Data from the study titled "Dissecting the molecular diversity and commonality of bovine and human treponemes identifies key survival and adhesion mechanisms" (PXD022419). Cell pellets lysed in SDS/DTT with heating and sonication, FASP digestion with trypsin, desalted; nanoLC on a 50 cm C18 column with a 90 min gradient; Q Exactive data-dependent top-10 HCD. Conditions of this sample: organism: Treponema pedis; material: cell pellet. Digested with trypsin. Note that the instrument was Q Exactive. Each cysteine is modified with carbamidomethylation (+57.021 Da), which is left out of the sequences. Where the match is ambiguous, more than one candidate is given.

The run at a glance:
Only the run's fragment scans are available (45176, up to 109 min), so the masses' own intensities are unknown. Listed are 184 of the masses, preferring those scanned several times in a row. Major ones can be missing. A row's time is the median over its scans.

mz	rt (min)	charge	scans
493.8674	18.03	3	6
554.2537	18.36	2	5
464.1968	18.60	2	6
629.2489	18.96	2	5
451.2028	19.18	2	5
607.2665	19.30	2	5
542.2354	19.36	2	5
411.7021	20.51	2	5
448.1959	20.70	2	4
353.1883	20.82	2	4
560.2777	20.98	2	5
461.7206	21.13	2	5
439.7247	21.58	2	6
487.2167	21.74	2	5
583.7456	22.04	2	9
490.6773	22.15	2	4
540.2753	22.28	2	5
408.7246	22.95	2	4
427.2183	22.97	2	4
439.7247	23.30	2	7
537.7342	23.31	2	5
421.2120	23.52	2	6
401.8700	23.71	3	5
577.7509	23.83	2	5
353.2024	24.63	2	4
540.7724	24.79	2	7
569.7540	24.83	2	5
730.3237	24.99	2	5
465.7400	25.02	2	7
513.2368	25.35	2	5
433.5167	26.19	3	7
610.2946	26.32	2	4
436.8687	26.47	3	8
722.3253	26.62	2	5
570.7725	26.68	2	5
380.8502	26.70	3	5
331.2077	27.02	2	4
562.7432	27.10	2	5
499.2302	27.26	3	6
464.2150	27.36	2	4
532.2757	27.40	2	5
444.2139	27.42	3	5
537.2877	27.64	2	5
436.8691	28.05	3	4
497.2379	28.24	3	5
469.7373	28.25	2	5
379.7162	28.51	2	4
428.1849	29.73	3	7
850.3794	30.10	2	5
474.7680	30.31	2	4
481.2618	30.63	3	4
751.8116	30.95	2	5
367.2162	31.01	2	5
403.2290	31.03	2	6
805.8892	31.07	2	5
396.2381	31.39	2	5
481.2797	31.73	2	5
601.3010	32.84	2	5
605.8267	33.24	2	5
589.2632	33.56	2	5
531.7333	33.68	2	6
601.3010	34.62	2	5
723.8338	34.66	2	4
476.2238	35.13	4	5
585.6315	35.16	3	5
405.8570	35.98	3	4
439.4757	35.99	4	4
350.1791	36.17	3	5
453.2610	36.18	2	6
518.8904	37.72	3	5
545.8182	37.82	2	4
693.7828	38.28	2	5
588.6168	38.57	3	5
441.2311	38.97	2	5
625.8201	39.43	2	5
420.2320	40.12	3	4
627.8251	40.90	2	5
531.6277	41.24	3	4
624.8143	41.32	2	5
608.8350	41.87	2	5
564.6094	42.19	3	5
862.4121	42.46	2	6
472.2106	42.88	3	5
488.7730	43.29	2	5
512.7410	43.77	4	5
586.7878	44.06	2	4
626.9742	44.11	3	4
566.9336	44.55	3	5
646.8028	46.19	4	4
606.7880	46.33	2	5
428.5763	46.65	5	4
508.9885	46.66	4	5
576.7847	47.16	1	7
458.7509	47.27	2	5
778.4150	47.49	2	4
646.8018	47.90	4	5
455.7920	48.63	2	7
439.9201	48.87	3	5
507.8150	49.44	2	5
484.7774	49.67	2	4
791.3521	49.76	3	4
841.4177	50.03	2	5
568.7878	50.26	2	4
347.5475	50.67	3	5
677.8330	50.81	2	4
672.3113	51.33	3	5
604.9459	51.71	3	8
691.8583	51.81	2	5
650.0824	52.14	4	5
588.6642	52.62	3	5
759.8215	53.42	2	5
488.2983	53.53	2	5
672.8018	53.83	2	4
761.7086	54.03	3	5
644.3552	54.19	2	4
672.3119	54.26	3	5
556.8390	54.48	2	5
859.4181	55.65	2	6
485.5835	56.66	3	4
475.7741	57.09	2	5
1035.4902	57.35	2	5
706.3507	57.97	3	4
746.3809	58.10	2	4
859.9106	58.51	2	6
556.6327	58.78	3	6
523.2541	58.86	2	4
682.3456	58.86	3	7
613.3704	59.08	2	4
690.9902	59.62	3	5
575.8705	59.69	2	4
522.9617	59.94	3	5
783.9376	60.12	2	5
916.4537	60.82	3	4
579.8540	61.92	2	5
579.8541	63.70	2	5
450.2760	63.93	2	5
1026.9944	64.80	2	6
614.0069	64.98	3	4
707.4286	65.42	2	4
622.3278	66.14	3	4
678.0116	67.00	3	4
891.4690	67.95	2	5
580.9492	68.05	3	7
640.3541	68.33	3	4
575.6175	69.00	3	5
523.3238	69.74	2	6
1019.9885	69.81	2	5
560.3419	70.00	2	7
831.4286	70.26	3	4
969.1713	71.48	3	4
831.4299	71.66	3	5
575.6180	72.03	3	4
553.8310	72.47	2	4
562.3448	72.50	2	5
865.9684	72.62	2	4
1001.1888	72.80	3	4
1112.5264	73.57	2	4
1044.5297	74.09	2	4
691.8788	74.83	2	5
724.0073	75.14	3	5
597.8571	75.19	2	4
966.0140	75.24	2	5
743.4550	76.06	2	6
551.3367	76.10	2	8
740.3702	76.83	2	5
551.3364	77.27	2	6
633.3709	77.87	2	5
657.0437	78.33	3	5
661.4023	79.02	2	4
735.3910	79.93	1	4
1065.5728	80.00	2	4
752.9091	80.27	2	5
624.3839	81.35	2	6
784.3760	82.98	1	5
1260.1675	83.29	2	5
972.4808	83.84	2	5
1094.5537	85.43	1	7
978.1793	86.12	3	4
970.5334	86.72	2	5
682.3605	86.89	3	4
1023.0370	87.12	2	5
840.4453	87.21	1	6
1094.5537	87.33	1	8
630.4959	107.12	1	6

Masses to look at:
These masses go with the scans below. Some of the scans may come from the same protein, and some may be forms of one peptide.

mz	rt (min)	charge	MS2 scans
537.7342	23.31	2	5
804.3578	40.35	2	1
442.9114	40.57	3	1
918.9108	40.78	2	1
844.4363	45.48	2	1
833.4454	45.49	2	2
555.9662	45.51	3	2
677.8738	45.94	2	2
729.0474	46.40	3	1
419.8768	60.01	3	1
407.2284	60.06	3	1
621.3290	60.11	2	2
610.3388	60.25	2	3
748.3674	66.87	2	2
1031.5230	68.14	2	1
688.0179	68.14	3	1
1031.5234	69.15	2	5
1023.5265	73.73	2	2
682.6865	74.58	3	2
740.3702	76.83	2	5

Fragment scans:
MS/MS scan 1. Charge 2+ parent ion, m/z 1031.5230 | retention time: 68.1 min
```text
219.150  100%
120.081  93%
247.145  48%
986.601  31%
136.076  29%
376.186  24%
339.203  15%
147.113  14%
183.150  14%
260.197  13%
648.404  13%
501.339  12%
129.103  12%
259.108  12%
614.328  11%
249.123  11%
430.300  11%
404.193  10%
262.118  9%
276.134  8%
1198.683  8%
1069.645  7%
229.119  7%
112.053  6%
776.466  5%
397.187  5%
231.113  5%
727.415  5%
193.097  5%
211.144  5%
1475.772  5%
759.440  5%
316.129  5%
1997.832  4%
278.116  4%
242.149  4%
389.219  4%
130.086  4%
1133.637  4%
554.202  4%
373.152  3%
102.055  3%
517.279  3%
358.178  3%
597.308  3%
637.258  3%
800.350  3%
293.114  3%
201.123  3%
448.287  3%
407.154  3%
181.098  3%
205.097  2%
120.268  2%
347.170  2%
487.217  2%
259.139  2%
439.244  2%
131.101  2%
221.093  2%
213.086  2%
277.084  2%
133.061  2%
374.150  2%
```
Peak assignments: a2+ (219.150); imm F (120.081); b2+ (247.145); y9+ (986.601); imm Y (136.076); b3+ (376.186); internal PIQ (339.203); y1+ (147.113); internal PI-CO (183.150); y2+ (260.197); y6+ (648.404); y5+ (501.339); y1-H2O+ (129.103); internal PIQFAG (614.328); y4+ (430.300); internal QFAG (404.193); internal FGG (262.118); internal QF (276.134); y11-CH4SO+ (1198.683); y10-CH4SO+ (1069.645); internal VE (229.119); y7+ (776.466); internal GY-CO (193.097); internal PI (211.144); y7-NH3+ (759.440); internal GGY (278.116); internal IQ (242.149); internal IQF (389.219); y1-NH3+ (130.086); y10+ (1133.637); imm E (102.055); b3-H2O+ (358.178); internal YE (293.114); internal VE-CO (201.123); internal GGYE (407.154); internal FG (205.097); internal QFA (347.170); internal GY (221.093); internal EM[Oxidation] (277.084)
Top hit: FVEFGGYEM[Oxidation]PIQFAGIIK, almost certain, 99%

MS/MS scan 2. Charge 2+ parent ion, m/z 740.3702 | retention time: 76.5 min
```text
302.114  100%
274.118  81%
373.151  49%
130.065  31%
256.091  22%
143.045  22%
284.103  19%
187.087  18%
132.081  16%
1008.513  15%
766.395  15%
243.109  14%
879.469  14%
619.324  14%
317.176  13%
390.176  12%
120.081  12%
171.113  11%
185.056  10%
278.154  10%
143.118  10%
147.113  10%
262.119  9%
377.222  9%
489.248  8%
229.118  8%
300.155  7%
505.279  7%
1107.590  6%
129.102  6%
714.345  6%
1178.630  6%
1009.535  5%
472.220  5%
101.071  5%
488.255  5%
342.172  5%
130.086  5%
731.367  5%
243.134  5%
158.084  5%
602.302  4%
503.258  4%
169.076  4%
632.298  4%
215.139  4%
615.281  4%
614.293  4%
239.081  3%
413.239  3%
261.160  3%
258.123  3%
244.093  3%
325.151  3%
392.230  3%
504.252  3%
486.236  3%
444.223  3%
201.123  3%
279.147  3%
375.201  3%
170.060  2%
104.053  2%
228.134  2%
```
Peak assignments: b2+ (302.114); a2+ (274.118); b3+ (373.151); b2-H2O+ (284.103); y8+ (1008.513); y6+ (766.395); internal NQ (243.109); y7+ (879.469); y5+ (619.324); internal FNQ (390.176); imm F (120.081); internal AV (171.113); y2+ (278.154); internal AV-CO (143.118); y1+ (147.113); internal FN (262.119); y3+ (377.222); internal FNQV (489.248); internal VE (229.118); internal AVE (300.155); y4+ (505.279); y9+ (1107.590); y1-H2O+ (129.102); b6+ (714.345); y10+ (1178.630); b4+ (472.220); imm Q (101.071); y4-NH3+ (488.255); y1-NH3+ (130.086); precursor-H2O++ (731.367); internal EL (243.134); y5-NH3+ (602.302); internal LFNQ (503.258); internal EL-CO (215.139); internal AVEL (413.239); internal LF (261.160); internal WA (258.123); internal WAVE (486.236); a4+ (444.223); internal VE-CO (201.123); internal LFN (375.201); imm M (104.053); internal QV (228.134)
Top hit: DWAVELFNQVMK, almost certain, 99%

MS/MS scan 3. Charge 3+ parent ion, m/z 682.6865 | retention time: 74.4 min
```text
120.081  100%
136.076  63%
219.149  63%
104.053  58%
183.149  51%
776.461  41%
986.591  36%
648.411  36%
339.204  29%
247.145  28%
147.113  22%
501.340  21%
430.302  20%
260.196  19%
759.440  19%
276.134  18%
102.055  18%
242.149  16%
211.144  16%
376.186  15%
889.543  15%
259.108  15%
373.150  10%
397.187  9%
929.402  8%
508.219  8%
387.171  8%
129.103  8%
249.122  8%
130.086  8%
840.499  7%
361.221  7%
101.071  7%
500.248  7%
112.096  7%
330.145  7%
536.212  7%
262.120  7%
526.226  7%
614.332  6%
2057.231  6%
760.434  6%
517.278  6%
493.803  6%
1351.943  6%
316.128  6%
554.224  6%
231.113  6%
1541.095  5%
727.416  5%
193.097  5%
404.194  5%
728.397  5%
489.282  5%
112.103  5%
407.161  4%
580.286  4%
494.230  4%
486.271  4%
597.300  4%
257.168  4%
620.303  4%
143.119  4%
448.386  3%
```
Against scan 1, this peptide measures about 15.99 Da lighter. The peaks in common include that scan's b3+, y1+, y2+, y4+, y5+, y6+, y7+ and y9+.
Peak assignments: imm F (120.081); imm Y (136.076); a2+ (219.149); imm M (104.053); internal PI-CO (183.149); y7+ (776.461); y9+ (986.591); y6+ (648.411); internal PIQ (339.204); b2+ (247.145); y1+ (147.113); y5+ (501.340); y4+ (430.302); y2+ (260.196); y7-NH3+ (759.440); internal QF (276.134); imm E (102.055); internal IQ (242.149); internal PI (211.144); b3+ (376.186); y8+ (889.543); b8+ (929.402); y1-H2O+ (129.103); y1-NH3+ (130.086); imm Q (101.071); internal FGG (262.120); internal PIQFAG (614.332); y9++ (493.803); internal QFAG (404.194); b5+ (580.286); internal PIQF (486.271)
Top hit: FVEFGGYEMPIQFAGIIK, almost certain, 99%

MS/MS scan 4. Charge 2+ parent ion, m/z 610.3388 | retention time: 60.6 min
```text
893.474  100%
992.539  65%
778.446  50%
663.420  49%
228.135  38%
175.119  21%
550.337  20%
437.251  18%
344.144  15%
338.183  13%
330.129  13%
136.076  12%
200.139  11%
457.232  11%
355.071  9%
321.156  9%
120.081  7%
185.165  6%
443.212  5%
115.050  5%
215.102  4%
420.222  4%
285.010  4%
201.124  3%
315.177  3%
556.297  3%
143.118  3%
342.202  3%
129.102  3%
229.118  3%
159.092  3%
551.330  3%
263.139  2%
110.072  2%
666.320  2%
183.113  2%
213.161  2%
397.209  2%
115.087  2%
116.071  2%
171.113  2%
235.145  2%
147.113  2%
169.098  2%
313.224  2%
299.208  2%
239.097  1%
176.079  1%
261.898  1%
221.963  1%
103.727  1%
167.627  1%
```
Peak assignments: y7+ (893.474); y8+ (992.539); y6+ (778.446); y5+ (663.420); b3+ (228.135); y1+ (175.119); y4+ (550.337); y3+ (437.251); internal DDL (344.144); y2+ (338.183); internal VDD (330.129); imm Y (136.076); a3+ (200.139); internal DDLL (457.232); y2-NH3+ (321.156); internal IV-CO (185.165); internal IVDD (443.212); b2+ (115.050); internal VD (215.102); y3-NH3+ (420.222); internal DL-CO (201.124); internal GI-CO (143.118); internal DLL (342.202); internal DL (229.118); internal VY (263.139); internal IV (213.161); internal GI (171.113); internal VY-CO (235.145)
Top hit: GGIVDDLLVYR, almost certain, 99%

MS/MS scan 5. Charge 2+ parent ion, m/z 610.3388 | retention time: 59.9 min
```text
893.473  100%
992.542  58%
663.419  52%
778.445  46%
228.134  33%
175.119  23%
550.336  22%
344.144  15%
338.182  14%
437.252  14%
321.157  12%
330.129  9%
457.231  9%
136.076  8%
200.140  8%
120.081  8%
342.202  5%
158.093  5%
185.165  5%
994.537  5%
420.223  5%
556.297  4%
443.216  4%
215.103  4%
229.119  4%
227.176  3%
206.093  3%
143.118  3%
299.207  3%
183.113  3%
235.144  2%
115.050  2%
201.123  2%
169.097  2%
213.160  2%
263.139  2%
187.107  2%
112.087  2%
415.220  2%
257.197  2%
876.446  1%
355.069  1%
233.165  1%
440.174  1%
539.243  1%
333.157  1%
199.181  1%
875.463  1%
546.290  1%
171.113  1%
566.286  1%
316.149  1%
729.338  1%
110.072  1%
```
Same precursor as scan 4. Shared peaks include scan 4's y1+, y2+, y3+, y4+, y5+, y6+, y7+ and y8+.
Peak assignments: y7+ (893.473); y8+ (992.542); y5+ (663.419); y6+ (778.445); b3+ (228.134); y1+ (175.119); y4+ (550.336); internal DDL (344.144); y2+ (338.182); y3+ (437.252); y2-NH3+ (321.157); internal VDD (330.129); internal DDLL (457.231); imm Y (136.076); a3+ (200.140); internal DLL (342.202); y1-NH3+ (158.093); internal IV-CO (185.165); y3-NH3+ (420.223); internal IVDD (443.216); internal VD (215.103); internal DL (229.119); internal LL (227.176); internal GI-CO (143.118); internal VY-CO (235.144); b2+ (115.050); internal DL-CO (201.123); internal IV (213.160); internal VY (263.139); internal VD-CO (187.107); imm R-NH3 (112.087); y7-NH3+ (876.446); b6-H2O+ (539.243); internal LL-CO (199.181); y7-H2O+ (875.463); internal GI (171.113)
Top hit: GGIVDDLLVYR, almost certain, 99%

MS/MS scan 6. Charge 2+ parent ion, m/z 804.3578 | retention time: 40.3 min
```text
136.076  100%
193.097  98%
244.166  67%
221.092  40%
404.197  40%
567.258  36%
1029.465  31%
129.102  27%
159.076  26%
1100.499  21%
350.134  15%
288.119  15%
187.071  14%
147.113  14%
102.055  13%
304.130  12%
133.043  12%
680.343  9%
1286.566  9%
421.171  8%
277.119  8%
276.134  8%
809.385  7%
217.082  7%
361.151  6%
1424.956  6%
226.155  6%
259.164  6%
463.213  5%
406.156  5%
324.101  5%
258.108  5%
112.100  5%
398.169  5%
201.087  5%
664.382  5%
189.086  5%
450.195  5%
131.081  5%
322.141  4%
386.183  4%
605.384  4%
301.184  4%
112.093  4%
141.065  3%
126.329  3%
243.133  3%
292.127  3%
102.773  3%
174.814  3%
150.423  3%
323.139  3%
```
Peak assignments: imm Y (136.076); a2+ (193.097); y2+ (244.166); b2+ (221.092); y3+ (404.197); y4+ (567.258); y8+ (1029.465); y1-H2O+ (129.102); internal TG (159.076); y9+ (1100.499); internal GYE (350.134); internal TGE (288.119); internal GE (187.071); y1+ (147.113); imm E (102.055); b3-H2O+ (304.130); imm C(cam) (133.043); y5+ (680.343); y11+ (1286.566); internal EAGY (421.171); y6+ (809.385); b4-H2O+ (361.151); y2-H2O+ (226.155); internal YC (324.101); internal GEA (258.108); internal EA (201.087); internal TG-CO (131.081); b3+ (322.141); y3-H2O+ (386.183); internal TG-H2O (141.065); internal EI (243.133); internal AGY (292.127)
Top hit: GYTGEAGYEIYCPK, almost certain, 99%

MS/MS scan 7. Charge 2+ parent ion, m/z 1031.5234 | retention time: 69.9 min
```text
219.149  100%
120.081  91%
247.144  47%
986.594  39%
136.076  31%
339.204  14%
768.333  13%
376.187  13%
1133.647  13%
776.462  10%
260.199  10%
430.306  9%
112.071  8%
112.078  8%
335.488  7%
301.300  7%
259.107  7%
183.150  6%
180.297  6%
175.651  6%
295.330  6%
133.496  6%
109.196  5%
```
The same precursor as scan 1, but 2 min later. Shared peaks include scan 1's b2+, b3+, y2+, y4+, y7+, y9+ and y10+.
Peak assignments: a2+ (219.149); imm F (120.081); b2+ (247.144); y9+ (986.594); imm Y (136.076); internal PIQ (339.204); b3+ (376.187); y10+ (1133.647); y7+ (776.462); y2+ (260.199); y4+ (430.306)
Top hit: FVEFGGYEM[Oxidation]PIQFAGIIK, highly likely, 90%

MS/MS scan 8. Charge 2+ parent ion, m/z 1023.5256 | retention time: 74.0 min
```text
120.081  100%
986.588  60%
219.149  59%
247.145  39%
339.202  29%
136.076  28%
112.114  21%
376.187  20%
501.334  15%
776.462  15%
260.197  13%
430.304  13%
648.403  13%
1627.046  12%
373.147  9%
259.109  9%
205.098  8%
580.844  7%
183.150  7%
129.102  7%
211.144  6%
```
Same neutral mass as scan 3, at another charge and at about the same time. The peaks in common include scan 3's b2+, b3+, y2+, y4+, y5+, y6+, y7+ and y9+.
Peak assignments: imm F (120.081); y9+ (986.588); a2+ (219.149); b2+ (247.145); internal PIQ (339.202); imm Y (136.076); b3+ (376.187); y5+ (501.334); y7+ (776.462); y2+ (260.197); y4+ (430.304); y6+ (648.403); internal FG (205.098); internal PI-CO (183.150); y1-H2O+ (129.102); internal PI (211.144)
Top hit: FVEFGGYEMPIQFAGIIK, highly likely, 90%

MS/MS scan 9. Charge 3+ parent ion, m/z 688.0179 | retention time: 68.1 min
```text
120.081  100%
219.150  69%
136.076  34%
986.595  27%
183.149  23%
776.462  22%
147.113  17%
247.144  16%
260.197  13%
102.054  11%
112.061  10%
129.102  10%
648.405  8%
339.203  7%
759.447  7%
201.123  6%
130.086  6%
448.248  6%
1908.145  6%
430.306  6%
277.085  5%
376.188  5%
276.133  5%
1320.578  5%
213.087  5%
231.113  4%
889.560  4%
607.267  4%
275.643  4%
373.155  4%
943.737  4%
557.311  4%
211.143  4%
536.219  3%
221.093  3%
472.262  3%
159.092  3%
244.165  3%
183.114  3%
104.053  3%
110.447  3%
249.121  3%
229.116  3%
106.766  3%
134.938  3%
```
The same neutral mass as scan 7, in a different charge state, but 2 min earlier. The peaks in common include scan 7's b2+, b3+, y2+, y4+, y7+ and y9+.
Peak assignments: imm F (120.081); a2+ (219.150); imm Y (136.076); y9+ (986.595); internal PI-CO (183.149); y7+ (776.462); y1+ (147.113); b2+ (247.144); y2+ (260.197); imm E (102.054); y1-H2O+ (129.102); y6+ (648.405); internal PIQ (339.203); y7-NH3+ (759.447); internal VE-CO (201.123); y1-NH3+ (130.086); y4+ (430.306); internal EM[Oxidation] (277.085); b3+ (376.188); internal QF (276.133); y8+ (889.560); internal PIQFA (557.311); internal PI (211.143); internal GY (221.093); imm M (104.053); internal VE (229.116)
Top hit: FVEFGGYEM[Oxidation]PIQFAGIIK, almost certain, 99%

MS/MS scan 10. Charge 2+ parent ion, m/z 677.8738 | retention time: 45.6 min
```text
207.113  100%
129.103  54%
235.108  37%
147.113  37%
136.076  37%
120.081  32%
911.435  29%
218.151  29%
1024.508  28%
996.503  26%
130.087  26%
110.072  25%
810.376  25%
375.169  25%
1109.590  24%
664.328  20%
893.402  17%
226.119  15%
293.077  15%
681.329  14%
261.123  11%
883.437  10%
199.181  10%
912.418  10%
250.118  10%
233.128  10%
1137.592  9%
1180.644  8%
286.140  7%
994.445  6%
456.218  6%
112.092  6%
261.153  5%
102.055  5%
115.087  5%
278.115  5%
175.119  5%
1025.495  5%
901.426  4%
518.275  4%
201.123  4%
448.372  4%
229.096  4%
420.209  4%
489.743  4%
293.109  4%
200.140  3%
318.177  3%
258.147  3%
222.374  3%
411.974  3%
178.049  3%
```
Peak assignments: y1-H2O+ (129.103); y1+ (147.113); imm Y (136.076); b7+ (911.435); y2+ (218.151); b8+ (1024.508); y1-NH3+ (130.087); b6+ (810.376); b7-H2O+ (893.402); b5+ (681.329); a7+ (883.437); b9+ (1137.592); y10-H2O+ (1180.644); b7++ (456.218); imm E (102.055); b4+ (518.275); y2-NH3+ (201.123); y2-H2O+ (200.140)
Top hit: RTPYYETLLAK, almost certain, 99%

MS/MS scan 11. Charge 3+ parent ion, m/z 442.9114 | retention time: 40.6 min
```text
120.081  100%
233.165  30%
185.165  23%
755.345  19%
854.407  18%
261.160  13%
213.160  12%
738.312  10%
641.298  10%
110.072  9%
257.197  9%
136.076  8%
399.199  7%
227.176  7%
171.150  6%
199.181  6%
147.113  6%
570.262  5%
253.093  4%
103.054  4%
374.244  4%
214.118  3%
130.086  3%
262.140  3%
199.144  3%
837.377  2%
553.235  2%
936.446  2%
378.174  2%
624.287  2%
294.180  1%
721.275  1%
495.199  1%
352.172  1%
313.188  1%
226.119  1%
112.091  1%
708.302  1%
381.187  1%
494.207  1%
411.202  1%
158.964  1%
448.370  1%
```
Peak assignments: imm F (120.081); a2+ (233.165); internal LV-CO (185.165); y7+ (755.345); y8+ (854.407); b2+ (261.160); internal LV (213.160); y7-NH3+ (738.312); y6+ (641.298); imm H (110.072); y3+ (399.199); internal LL (227.176); internal VV-CO (171.150); internal LL-CO (199.181); y1+ (147.113); y5+ (570.262); internal HD (253.093); b3+ (374.244); internal VN (214.118); y1-NH3+ (130.086); y2+ (262.140); internal VV (199.144); y8-NH3+ (837.377); y5-NH3+ (553.235); y9-NH3+ (936.446); y7++ (378.174); internal VVN (313.188); y3-H2O+ (381.187)
Top hit: FLLVVNAGNHDK, almost certain, 99%

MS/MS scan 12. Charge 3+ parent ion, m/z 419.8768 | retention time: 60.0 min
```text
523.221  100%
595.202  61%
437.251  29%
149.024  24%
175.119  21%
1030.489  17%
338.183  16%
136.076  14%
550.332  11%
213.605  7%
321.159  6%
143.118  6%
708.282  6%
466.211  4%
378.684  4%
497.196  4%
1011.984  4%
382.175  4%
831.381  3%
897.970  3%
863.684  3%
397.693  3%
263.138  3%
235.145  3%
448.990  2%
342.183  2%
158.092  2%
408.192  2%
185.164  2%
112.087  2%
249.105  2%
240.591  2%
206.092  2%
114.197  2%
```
Against scan 4, this peptide measures about 37.95 Da heavier. Recurring here: scan 4's y1+, y2+, y3+ and y4+. Moved by the same mass: scan 4's y8+ to 1030.489.
Peak assignments: b6+ (595.202); y3+ (437.251); y1+ (175.119); y8+ (1030.489); y2+ (338.183); imm Y (136.076); y4+ (550.332); y2-NH3+ (321.159); b7+ (708.282); y7++ (466.211); internal VY (263.138); internal VY-CO (235.145); y1-NH3+ (158.092); imm R-NH3 (112.087)
Top hit: GGIVDDLLVYR with a calcium ion in place of two protons (+37.947 Da) (unlocalised), highly likely, 90%

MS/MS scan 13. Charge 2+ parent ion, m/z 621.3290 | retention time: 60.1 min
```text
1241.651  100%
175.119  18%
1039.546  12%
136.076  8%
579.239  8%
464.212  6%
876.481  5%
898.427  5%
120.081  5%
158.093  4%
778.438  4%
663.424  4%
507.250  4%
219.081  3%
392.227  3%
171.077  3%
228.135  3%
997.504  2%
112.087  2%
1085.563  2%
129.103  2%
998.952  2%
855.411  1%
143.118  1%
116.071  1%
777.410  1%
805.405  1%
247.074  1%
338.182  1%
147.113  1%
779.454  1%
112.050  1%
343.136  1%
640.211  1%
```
Relative to scan 4, this peptide measures about 21.98 Da heavier. Shared peaks include that scan's b3+, y1+, y2+, y5+ and y6+.
Peak assignments: precursor+ (1241.651); y1+ (175.119); imm Y (136.076); b6+ (579.239); b5+ (464.212); y7-NH3+ (898.427); y1-NH3+ (158.093); y6+ (778.438); y5+ (663.424); b3+ (228.135); y8-NH3+ (997.504); imm R-NH3 (112.087); a8+ (777.410); b8+ (805.405); y2+ (338.182)
Top hit: GGIVDDLLVYR + a sodium ion in place of a proton (+21.982 Da) (site open), highly likely, 90%

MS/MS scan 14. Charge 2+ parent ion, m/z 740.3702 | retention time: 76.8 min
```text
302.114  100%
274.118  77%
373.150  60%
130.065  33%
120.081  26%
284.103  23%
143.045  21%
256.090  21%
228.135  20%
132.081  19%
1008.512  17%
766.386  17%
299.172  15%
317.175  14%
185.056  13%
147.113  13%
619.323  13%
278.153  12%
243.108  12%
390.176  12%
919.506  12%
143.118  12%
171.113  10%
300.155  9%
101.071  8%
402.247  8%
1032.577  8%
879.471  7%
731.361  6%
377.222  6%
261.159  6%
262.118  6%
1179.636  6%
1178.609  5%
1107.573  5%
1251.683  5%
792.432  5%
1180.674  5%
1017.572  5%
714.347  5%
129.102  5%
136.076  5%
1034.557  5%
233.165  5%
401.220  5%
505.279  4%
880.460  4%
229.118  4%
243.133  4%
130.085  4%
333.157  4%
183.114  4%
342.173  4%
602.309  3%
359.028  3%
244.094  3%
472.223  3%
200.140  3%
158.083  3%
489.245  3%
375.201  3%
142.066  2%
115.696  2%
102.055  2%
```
The same precursor as scan 2 and at about the same time. Shared peaks include that scan's y3+, y4+, y5+, y6+, y7+, y8+, y9+ and y10+.
Peak assignments: b2+ (302.114); a2+ (274.118); b3+ (373.150); imm F (120.081); b2-H2O+ (284.103); internal QV (228.135); y8+ (1008.512); y6+ (766.386); y1+ (147.113); y5+ (619.323); y2+ (278.153); internal NQ (243.108); internal FNQ (390.176); internal AV-CO (143.118); internal AV (171.113); internal AVE (300.155); imm Q (101.071); y7+ (879.471); precursor-H2O++ (731.361); y3+ (377.222); internal LF (261.159); internal FN (262.118); y10+ (1178.609); y9+ (1107.573); b6+ (714.347); y1-H2O+ (129.102); internal LF-CO (233.165); y4+ (505.279); internal VE (229.118); internal EL (243.133); y1-NH3+ (130.085); b4+ (472.223); internal QV-CO (200.140); internal FNQV (489.245); internal LFN (375.201); imm E (102.055)
Top hit: DWAVELFNQVMK, almost certain, 99%

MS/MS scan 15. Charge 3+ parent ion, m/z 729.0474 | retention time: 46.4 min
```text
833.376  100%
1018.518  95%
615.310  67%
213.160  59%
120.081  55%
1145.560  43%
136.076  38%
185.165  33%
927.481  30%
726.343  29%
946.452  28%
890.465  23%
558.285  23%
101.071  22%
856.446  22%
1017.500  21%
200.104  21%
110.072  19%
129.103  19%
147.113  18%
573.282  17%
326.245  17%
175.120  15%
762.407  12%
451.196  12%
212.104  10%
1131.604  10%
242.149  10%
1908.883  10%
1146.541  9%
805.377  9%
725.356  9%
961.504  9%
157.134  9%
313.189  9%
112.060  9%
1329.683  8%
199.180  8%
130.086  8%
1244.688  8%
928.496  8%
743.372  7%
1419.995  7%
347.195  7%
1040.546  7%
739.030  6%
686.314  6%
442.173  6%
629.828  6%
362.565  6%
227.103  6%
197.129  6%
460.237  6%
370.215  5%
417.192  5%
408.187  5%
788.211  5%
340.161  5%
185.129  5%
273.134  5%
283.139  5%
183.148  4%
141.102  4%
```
Peak assignments: b7+ (833.376); y6+ (615.310); imm F (120.081); b10+ (1145.560); y9+ (927.481); y7-NH3+ (726.343); b8+ (946.452); y5+ (558.285); imm Q (101.071); y8+ (856.446); b9+ (1017.500); internal AQ (200.104); y1-H2O+ (129.103); y1+ (147.113); b10++ (573.282); internal PN (212.104); internal QL (242.149); y7-H2O+ (725.356); internal IA-CO (157.134); internal IAQ (313.189); b12+ (1329.683); y1-NH3+ (130.086); y7+ (743.372); y3+ (347.195); b6-H2O+ (686.314); b11++ (629.828); internal PE (227.103); b7++ (417.192); b7-H2O++ (408.187); internal GPNA (340.161); internal IA (185.129); internal QGP (283.139)
Top hit: FTDRSPEIAQLAIQGPNAEK, almost certain, 99%
Another precursor seems to contribute: IVLLGAGASNTTIAR, 2+, precursor 728.93. Ions: y1+ (175.120); b2+ (213.160); b3+ (326.245); y7+ (762.407); y9+ (890.465); y10+ (961.504); y12+ (1131.604); y13+ (1244.688)

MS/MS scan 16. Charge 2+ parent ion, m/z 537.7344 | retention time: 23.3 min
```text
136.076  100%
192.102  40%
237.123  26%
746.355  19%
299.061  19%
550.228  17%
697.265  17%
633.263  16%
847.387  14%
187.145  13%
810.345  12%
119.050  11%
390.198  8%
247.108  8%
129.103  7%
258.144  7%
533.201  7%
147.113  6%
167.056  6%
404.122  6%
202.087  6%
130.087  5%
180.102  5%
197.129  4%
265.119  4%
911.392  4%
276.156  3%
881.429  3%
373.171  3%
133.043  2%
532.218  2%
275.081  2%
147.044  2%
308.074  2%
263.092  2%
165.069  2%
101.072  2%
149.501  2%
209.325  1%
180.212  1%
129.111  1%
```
Peak assignments: imm Y (136.076); a2+ (237.123); y6-CH4SO+ (746.355); y4+ (550.228); y5+ (697.265); y5-CH4SO+ (633.263); y6+ (810.345); y3+ (390.198); b2-H2O+ (247.108); y1-H2O+ (129.103); y2-H2O+ (258.144); y4-NH3+ (533.201); y1+ (147.113); internal CNE (404.122); y1-NH3+ (130.087); b2+ (265.119); y7+ (911.392); y2+ (276.156); y3-NH3+ (373.171); imm C(cam) (133.043); y4-H2O+ (532.218); internal CN (275.081); internal M[Oxidation]C (308.074)
Top hit: YTLM[Oxidation]CNEK, almost certain, 99%

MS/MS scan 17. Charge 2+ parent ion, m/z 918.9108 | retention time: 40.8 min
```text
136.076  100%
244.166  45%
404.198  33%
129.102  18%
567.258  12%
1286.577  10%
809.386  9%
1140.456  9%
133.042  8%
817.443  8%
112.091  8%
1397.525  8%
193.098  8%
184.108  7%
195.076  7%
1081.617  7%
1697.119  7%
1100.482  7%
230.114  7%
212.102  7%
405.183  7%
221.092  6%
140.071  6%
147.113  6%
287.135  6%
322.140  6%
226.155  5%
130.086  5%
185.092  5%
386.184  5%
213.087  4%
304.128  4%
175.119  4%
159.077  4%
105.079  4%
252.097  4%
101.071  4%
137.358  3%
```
Relative to scan 6, this peptide measures about 229.11 Da heavier. Shared peaks include scan 6's y1+, y2+, y3+, y4+, y6+ and y11+.
Peak assignments: imm Y (136.076); y2+ (244.166); y3+ (404.198); y1-H2O+ (129.102); y4+ (567.258); y11+ (1286.577); y6+ (809.386); b11-NH3+ (1140.456); imm C(cam) (133.042); internal GY-CO (193.098); b2+ (230.114); b2-H2O+ (212.102); internal GY (221.092); y1+ (147.113); b3+ (287.135); internal TGY (322.140); y2-H2O+ (226.155); y1-NH3+ (130.086); y3-H2O+ (386.184); b2-NH3+ (213.087); internal TGY-H2O (304.128); internal TG (159.077); a1+ (101.071)
Top hit: QTGYTGEAGYEIYCPK, almost certain, 99%

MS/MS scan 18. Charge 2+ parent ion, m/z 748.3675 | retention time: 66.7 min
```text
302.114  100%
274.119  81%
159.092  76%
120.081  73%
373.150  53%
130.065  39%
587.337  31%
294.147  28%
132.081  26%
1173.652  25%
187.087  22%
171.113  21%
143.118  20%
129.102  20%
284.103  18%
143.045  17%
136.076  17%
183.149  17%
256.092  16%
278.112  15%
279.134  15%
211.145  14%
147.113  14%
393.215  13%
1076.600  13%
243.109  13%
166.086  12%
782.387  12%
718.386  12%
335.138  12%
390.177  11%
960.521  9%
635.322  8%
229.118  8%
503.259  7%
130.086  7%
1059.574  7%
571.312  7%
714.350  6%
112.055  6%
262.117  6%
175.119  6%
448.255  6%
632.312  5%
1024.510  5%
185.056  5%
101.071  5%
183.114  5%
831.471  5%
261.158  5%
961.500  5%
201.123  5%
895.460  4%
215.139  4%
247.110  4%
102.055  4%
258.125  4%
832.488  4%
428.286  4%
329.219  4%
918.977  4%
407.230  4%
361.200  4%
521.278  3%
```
Against scan 2, this peptide measures about 15.99 Da heavier. Shared peaks include that scan's b2+, b3+, b6+ and y1+. Moved by the same mass: that scan's y2+ to 294.147, y3+ to 393.215, y4+ to 521.278, y5+ to 635.322, y6+ to 782.387.
Peak assignments: b2+ (302.114); a2+ (274.119); imm W (159.092); imm F (120.081); b3+ (373.150); y2+ (294.147); internal AV (171.113); internal AV-CO (143.118); y1-H2O+ (129.102); b2-H2O+ (284.103); y1+ (147.113); y3+ (393.215); internal NQ (243.109); y6+ (782.387); y6-CH4SO+ (718.386); internal FNQ (390.177); y8-CH4SO+ (960.521); y5+ (635.322); internal VE (229.118); internal LFNQ (503.259); y1-NH3+ (130.086); b6+ (714.350); internal FN (262.117); y8+ (1024.510); imm Q (101.071); y7-CH4SO+ (831.471); internal LF (261.158); internal VE-CO (201.123); y7+ (895.460); internal VM[Oxidation] (247.110); imm E (102.055); internal WA (258.125); y3-CH4SO+ (329.219); y4+ (521.278)
Top hit: DWAVELFNQVM[Oxidation]K, almost certain, 99%

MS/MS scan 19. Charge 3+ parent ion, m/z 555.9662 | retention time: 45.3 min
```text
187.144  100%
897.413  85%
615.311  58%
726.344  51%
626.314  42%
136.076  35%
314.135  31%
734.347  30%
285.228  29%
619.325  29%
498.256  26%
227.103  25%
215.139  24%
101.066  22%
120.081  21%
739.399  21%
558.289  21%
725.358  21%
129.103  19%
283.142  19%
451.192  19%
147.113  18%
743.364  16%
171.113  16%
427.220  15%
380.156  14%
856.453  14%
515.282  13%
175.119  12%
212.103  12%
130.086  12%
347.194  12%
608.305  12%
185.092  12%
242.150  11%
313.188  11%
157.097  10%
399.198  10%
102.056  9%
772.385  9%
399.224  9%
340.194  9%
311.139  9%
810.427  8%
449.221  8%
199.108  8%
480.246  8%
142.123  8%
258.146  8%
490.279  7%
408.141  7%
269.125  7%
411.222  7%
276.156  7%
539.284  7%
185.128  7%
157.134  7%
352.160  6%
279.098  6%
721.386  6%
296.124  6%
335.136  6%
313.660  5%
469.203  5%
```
Against scan 15, the neutral mass is about 519.24 Da lighter. Shared peaks include that scan's y1+, y3+, y5+, y6+, y7+ and y8+. Shifted by that mass: that scan's b7+ to 314.135 (b3+ here), b9+ to 498.256 (b5+ here), b10+ to 626.314 (b6+ here).
Peak assignments: y6+ (615.311); y7-NH3+ (726.344); b6+ (626.314); b3+ (314.135); b5+ (498.256); b7+ (739.399); y5+ (558.289); y7-H2O+ (725.358); y1-H2O+ (129.103); internal QGP (283.142); y1+ (147.113); y7+ (743.364); b4+ (427.220); y8+ (856.453); y1-NH3+ (130.086); y3+ (347.194); b6-H2O+ (608.305); b2+ (185.092); internal IAQ (313.188); a2+ (157.097); imm E (102.056); a4+ (399.224); b5-H2O+ (480.246); y2-H2O+ (258.146); internal GPN (269.125); internal PEIA (411.222); y2+ (276.156); internal PEIAQ (539.284); b7-H2O+ (721.386); b3-H2O+ (296.124)
Top hit: SPEIAQLAIQGPNAEK, almost certain, 99%
Another precursor seems to contribute: TLYDEMIAR, 2+, precursor 556.28. Ions: y1+ (175.119); b2+ (215.139); y4+ (490.279); y5+ (619.325); y6+ (734.347); y7+ (897.413)

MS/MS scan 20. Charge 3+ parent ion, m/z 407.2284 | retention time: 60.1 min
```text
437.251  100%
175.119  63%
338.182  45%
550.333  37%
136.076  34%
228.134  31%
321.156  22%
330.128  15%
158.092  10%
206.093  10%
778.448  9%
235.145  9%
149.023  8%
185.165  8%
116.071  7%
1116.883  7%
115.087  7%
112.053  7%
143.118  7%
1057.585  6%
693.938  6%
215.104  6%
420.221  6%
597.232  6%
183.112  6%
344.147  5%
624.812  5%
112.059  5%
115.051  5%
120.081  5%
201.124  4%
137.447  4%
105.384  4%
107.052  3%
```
Same neutral mass as scan 4, in a different charge state. The peaks in common include that scan's b2+, b3+, y1+, y2+, y3+, y4+ and y6+.
Peak assignments: y3+ (437.251); y1+ (175.119); y2+ (338.182); y4+ (550.333); imm Y (136.076); b3+ (228.134); y2-NH3+ (321.156); internal VDD (330.128); y1-NH3+ (158.092); y6+ (778.448); internal VD (215.104); y3-NH3+ (420.221); internal DDL (344.147); b2+ (115.051)
Top hit: GGIVDDLLVYR, almost certain, 99%

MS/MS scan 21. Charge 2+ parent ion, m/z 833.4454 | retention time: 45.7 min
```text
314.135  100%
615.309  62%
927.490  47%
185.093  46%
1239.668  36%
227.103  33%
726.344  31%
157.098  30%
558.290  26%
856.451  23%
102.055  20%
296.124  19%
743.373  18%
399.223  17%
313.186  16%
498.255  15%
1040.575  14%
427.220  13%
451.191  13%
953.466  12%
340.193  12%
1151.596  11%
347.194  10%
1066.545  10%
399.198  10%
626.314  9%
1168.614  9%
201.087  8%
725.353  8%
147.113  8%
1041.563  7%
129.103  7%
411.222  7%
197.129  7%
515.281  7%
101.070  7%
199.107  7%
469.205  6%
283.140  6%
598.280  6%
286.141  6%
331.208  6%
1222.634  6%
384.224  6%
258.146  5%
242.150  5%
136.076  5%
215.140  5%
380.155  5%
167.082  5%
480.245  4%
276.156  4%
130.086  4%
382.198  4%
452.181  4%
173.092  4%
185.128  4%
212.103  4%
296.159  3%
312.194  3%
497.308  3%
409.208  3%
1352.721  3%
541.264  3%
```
Same neutral mass as scan 19, in a different charge state and at about the same time. Shared peaks include that scan's b6+, y1+, y2+, y3+, y5+, y6+, y7+ and y8+.
Peak assignments: b3+ (314.135); y6+ (615.309); y9+ (927.490); b2+ (185.093); y12+ (1239.668); internal PE (227.103); y7-NH3+ (726.344); a2+ (157.098); y5+ (558.290); y8+ (856.451); imm E (102.055); b3-H2O+ (296.124); y7+ (743.373); a4+ (399.223); internal IAQ (313.186); b5+ (498.255); y10+ (1040.575); b4+ (427.220); y11-NH3+ (1151.596); y3+ (347.194); b6+ (626.314); internal AE (201.087); y7-H2O+ (725.353); y1+ (147.113); y1-H2O+ (129.103); internal PEIA (411.222); imm Q (101.070); internal PE-CO (199.107); internal QGP (283.140); y6-NH3+ (598.280); a3+ (286.141); y12-NH3+ (1222.634); internal AQLA (384.224); y2-H2O+ (258.146); internal QL (242.150); b2-H2O+ (167.082); b5-H2O+ (480.245); y2+ (276.156); y1-NH3+ (130.086); internal AE-CO (173.092); internal IA (185.128); internal PN (212.103); b4-H2O+ (409.208); y5-NH3+ (541.264)
Top hit: SPEIAQLAIQGPNAEK, almost certain, 99%

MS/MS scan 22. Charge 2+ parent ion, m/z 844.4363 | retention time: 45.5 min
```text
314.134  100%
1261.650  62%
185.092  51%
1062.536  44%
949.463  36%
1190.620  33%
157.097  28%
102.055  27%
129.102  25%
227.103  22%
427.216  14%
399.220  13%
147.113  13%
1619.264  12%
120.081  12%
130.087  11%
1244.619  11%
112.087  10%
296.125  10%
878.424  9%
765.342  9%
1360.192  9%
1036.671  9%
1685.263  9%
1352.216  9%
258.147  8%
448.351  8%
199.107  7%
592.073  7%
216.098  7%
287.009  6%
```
Compared with scan 19, this peptide measures about 21.98 Da heavier. Recurring here: scan 19's b2+, b3+, b4+ and y1+. Shifted by that mass: scan 19's y7+ to 765.342, y8+ to 878.424.
Peak assignments: b3+ (314.134); y12+ (1261.650); b2+ (185.092); y10+ (1062.536); y9+ (949.463); y11+ (1190.620); a2+ (157.097); imm E (102.055); y1-H2O+ (129.102); internal PE (227.103); b4+ (427.216); a4+ (399.220); y1+ (147.113); y1-NH3+ (130.087); y12-NH3+ (1244.619); b3-H2O+ (296.125); y8+ (878.424); y7+ (765.342); internal PE-CO (199.107)
Top hit: SPEIAQLAIQGPNAEK and a sodium ion in place of a proton (+21.982 Da), position not fixed by the fragments, highly likely, 90%

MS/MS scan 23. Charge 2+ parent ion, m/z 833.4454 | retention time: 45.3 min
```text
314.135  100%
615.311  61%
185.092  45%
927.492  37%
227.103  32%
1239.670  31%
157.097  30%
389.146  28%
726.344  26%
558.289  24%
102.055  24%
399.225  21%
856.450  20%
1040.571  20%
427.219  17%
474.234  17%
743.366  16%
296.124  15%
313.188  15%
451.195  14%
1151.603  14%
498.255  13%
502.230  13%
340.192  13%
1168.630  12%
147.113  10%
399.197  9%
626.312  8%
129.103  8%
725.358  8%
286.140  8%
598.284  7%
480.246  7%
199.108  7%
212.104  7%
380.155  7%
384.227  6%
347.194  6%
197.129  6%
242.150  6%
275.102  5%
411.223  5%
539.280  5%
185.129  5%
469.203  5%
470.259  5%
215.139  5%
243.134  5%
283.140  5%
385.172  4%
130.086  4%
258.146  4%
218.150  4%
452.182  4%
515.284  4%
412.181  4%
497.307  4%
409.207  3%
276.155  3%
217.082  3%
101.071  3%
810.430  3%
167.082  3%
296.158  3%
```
Same precursor as scan 21 and at about the same time. Recurring here: scan 21's y3+, y5+, y6+, y7+, y8+, y9+, y10+ and y12+.
Peak assignments: b3+ (314.135); y6+ (615.311); b2+ (185.092); y9+ (927.492); internal PE (227.103); y12+ (1239.670); a2+ (157.097); y7-NH3+ (726.344); y5+ (558.289); imm E (102.055); a4+ (399.225); y8+ (856.450); y10+ (1040.571); b4+ (427.219); y7+ (743.366); b3-H2O+ (296.124); internal IAQ (313.188); y11-NH3+ (1151.603); b5+ (498.255); y11+ (1168.630); y1+ (147.113); b6+ (626.312); y1-H2O+ (129.103); y7-H2O+ (725.358); a3+ (286.140); y6-NH3+ (598.284); b5-H2O+ (480.246); internal PE-CO (199.108); internal PN (212.104); internal AQLA (384.227); y3+ (347.194); internal QL (242.150); internal PEIA (411.223); internal PEIAQ (539.280); internal IA (185.129); a5+ (470.259); internal EI-CO (215.139); internal EI (243.134); internal QGP (283.140); y1-NH3+ (130.086); y2-H2O+ (258.146); internal PNAE (412.181); b4-H2O+ (409.207); y2+ (276.155); imm Q (101.071); b8+ (810.430); b2-H2O+ (167.082)
Top hit: SPEIAQLAIQGPNAEK, almost certain, 99%

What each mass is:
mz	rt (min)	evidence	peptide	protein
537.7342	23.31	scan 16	YTLM[Oxidation]CNEK	gcvT
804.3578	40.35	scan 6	GYTGEAGYEIYCPK	gcvT
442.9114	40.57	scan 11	FLLVVNAGNHDK	gcvT
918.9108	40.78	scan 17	QTGYTGEAGYEIYCPK	gcvT
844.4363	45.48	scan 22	SPEIAQLAIQGPNAEK and a sodium ion in place of a proton (+21.982 Da), position not fixed by the fragments	gcvT
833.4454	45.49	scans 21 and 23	SPEIAQLAIQGPNAEK	gcvT
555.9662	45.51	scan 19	SPEIAQLAIQGPNAEK	gcvT
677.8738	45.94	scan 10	RTPYYETLLAK	gcvT
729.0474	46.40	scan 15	FTDRSPEIAQLAIQGPNAEK	gcvT
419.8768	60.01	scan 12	GGIVDDLLVYR with a calcium ion in place of two protons (+37.947 Da); the site is not settled	gcvT
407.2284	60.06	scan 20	GGIVDDLLVYR	gcvT
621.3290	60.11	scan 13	GGIVDDLLVYR and a sodium ion in place of a proton (+21.982 Da), position not fixed by the fragments	gcvT
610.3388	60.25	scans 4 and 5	GGIVDDLLVYR	gcvT
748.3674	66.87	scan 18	DWAVELFNQVM[Oxidation]K	gcvT
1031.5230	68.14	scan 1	FVEFGGYEM[Oxidation]PIQFAGIIK	gcvT
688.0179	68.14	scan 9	FVEFGGYEM[Oxidation]PIQFAGIIK	gcvT
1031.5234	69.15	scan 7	FVEFGGYEM[Oxidation]PIQFAGIIK	gcvT
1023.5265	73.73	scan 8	FVEFGGYEMPIQFAGIIK	gcvT
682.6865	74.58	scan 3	FVEFGGYEMPIQFAGIIK	gcvT
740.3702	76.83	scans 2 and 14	DWAVELFNQVMK	gcvT

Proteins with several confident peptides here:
- Scans 1, 2, 3, 4, 5, 6, 7, 8, 9, 10, 11, 12, 13, 14, 15, 16, 17, 18, 19, 20, 21, 22 and 23: 10 peptides of aminomethyltransferase (gcvT, S5ZVJ4, Treponema pedis). These scans cover residues 3-13, 17-34, 83-101, 107-118, 133-152 and 184-211 of its 357 residues.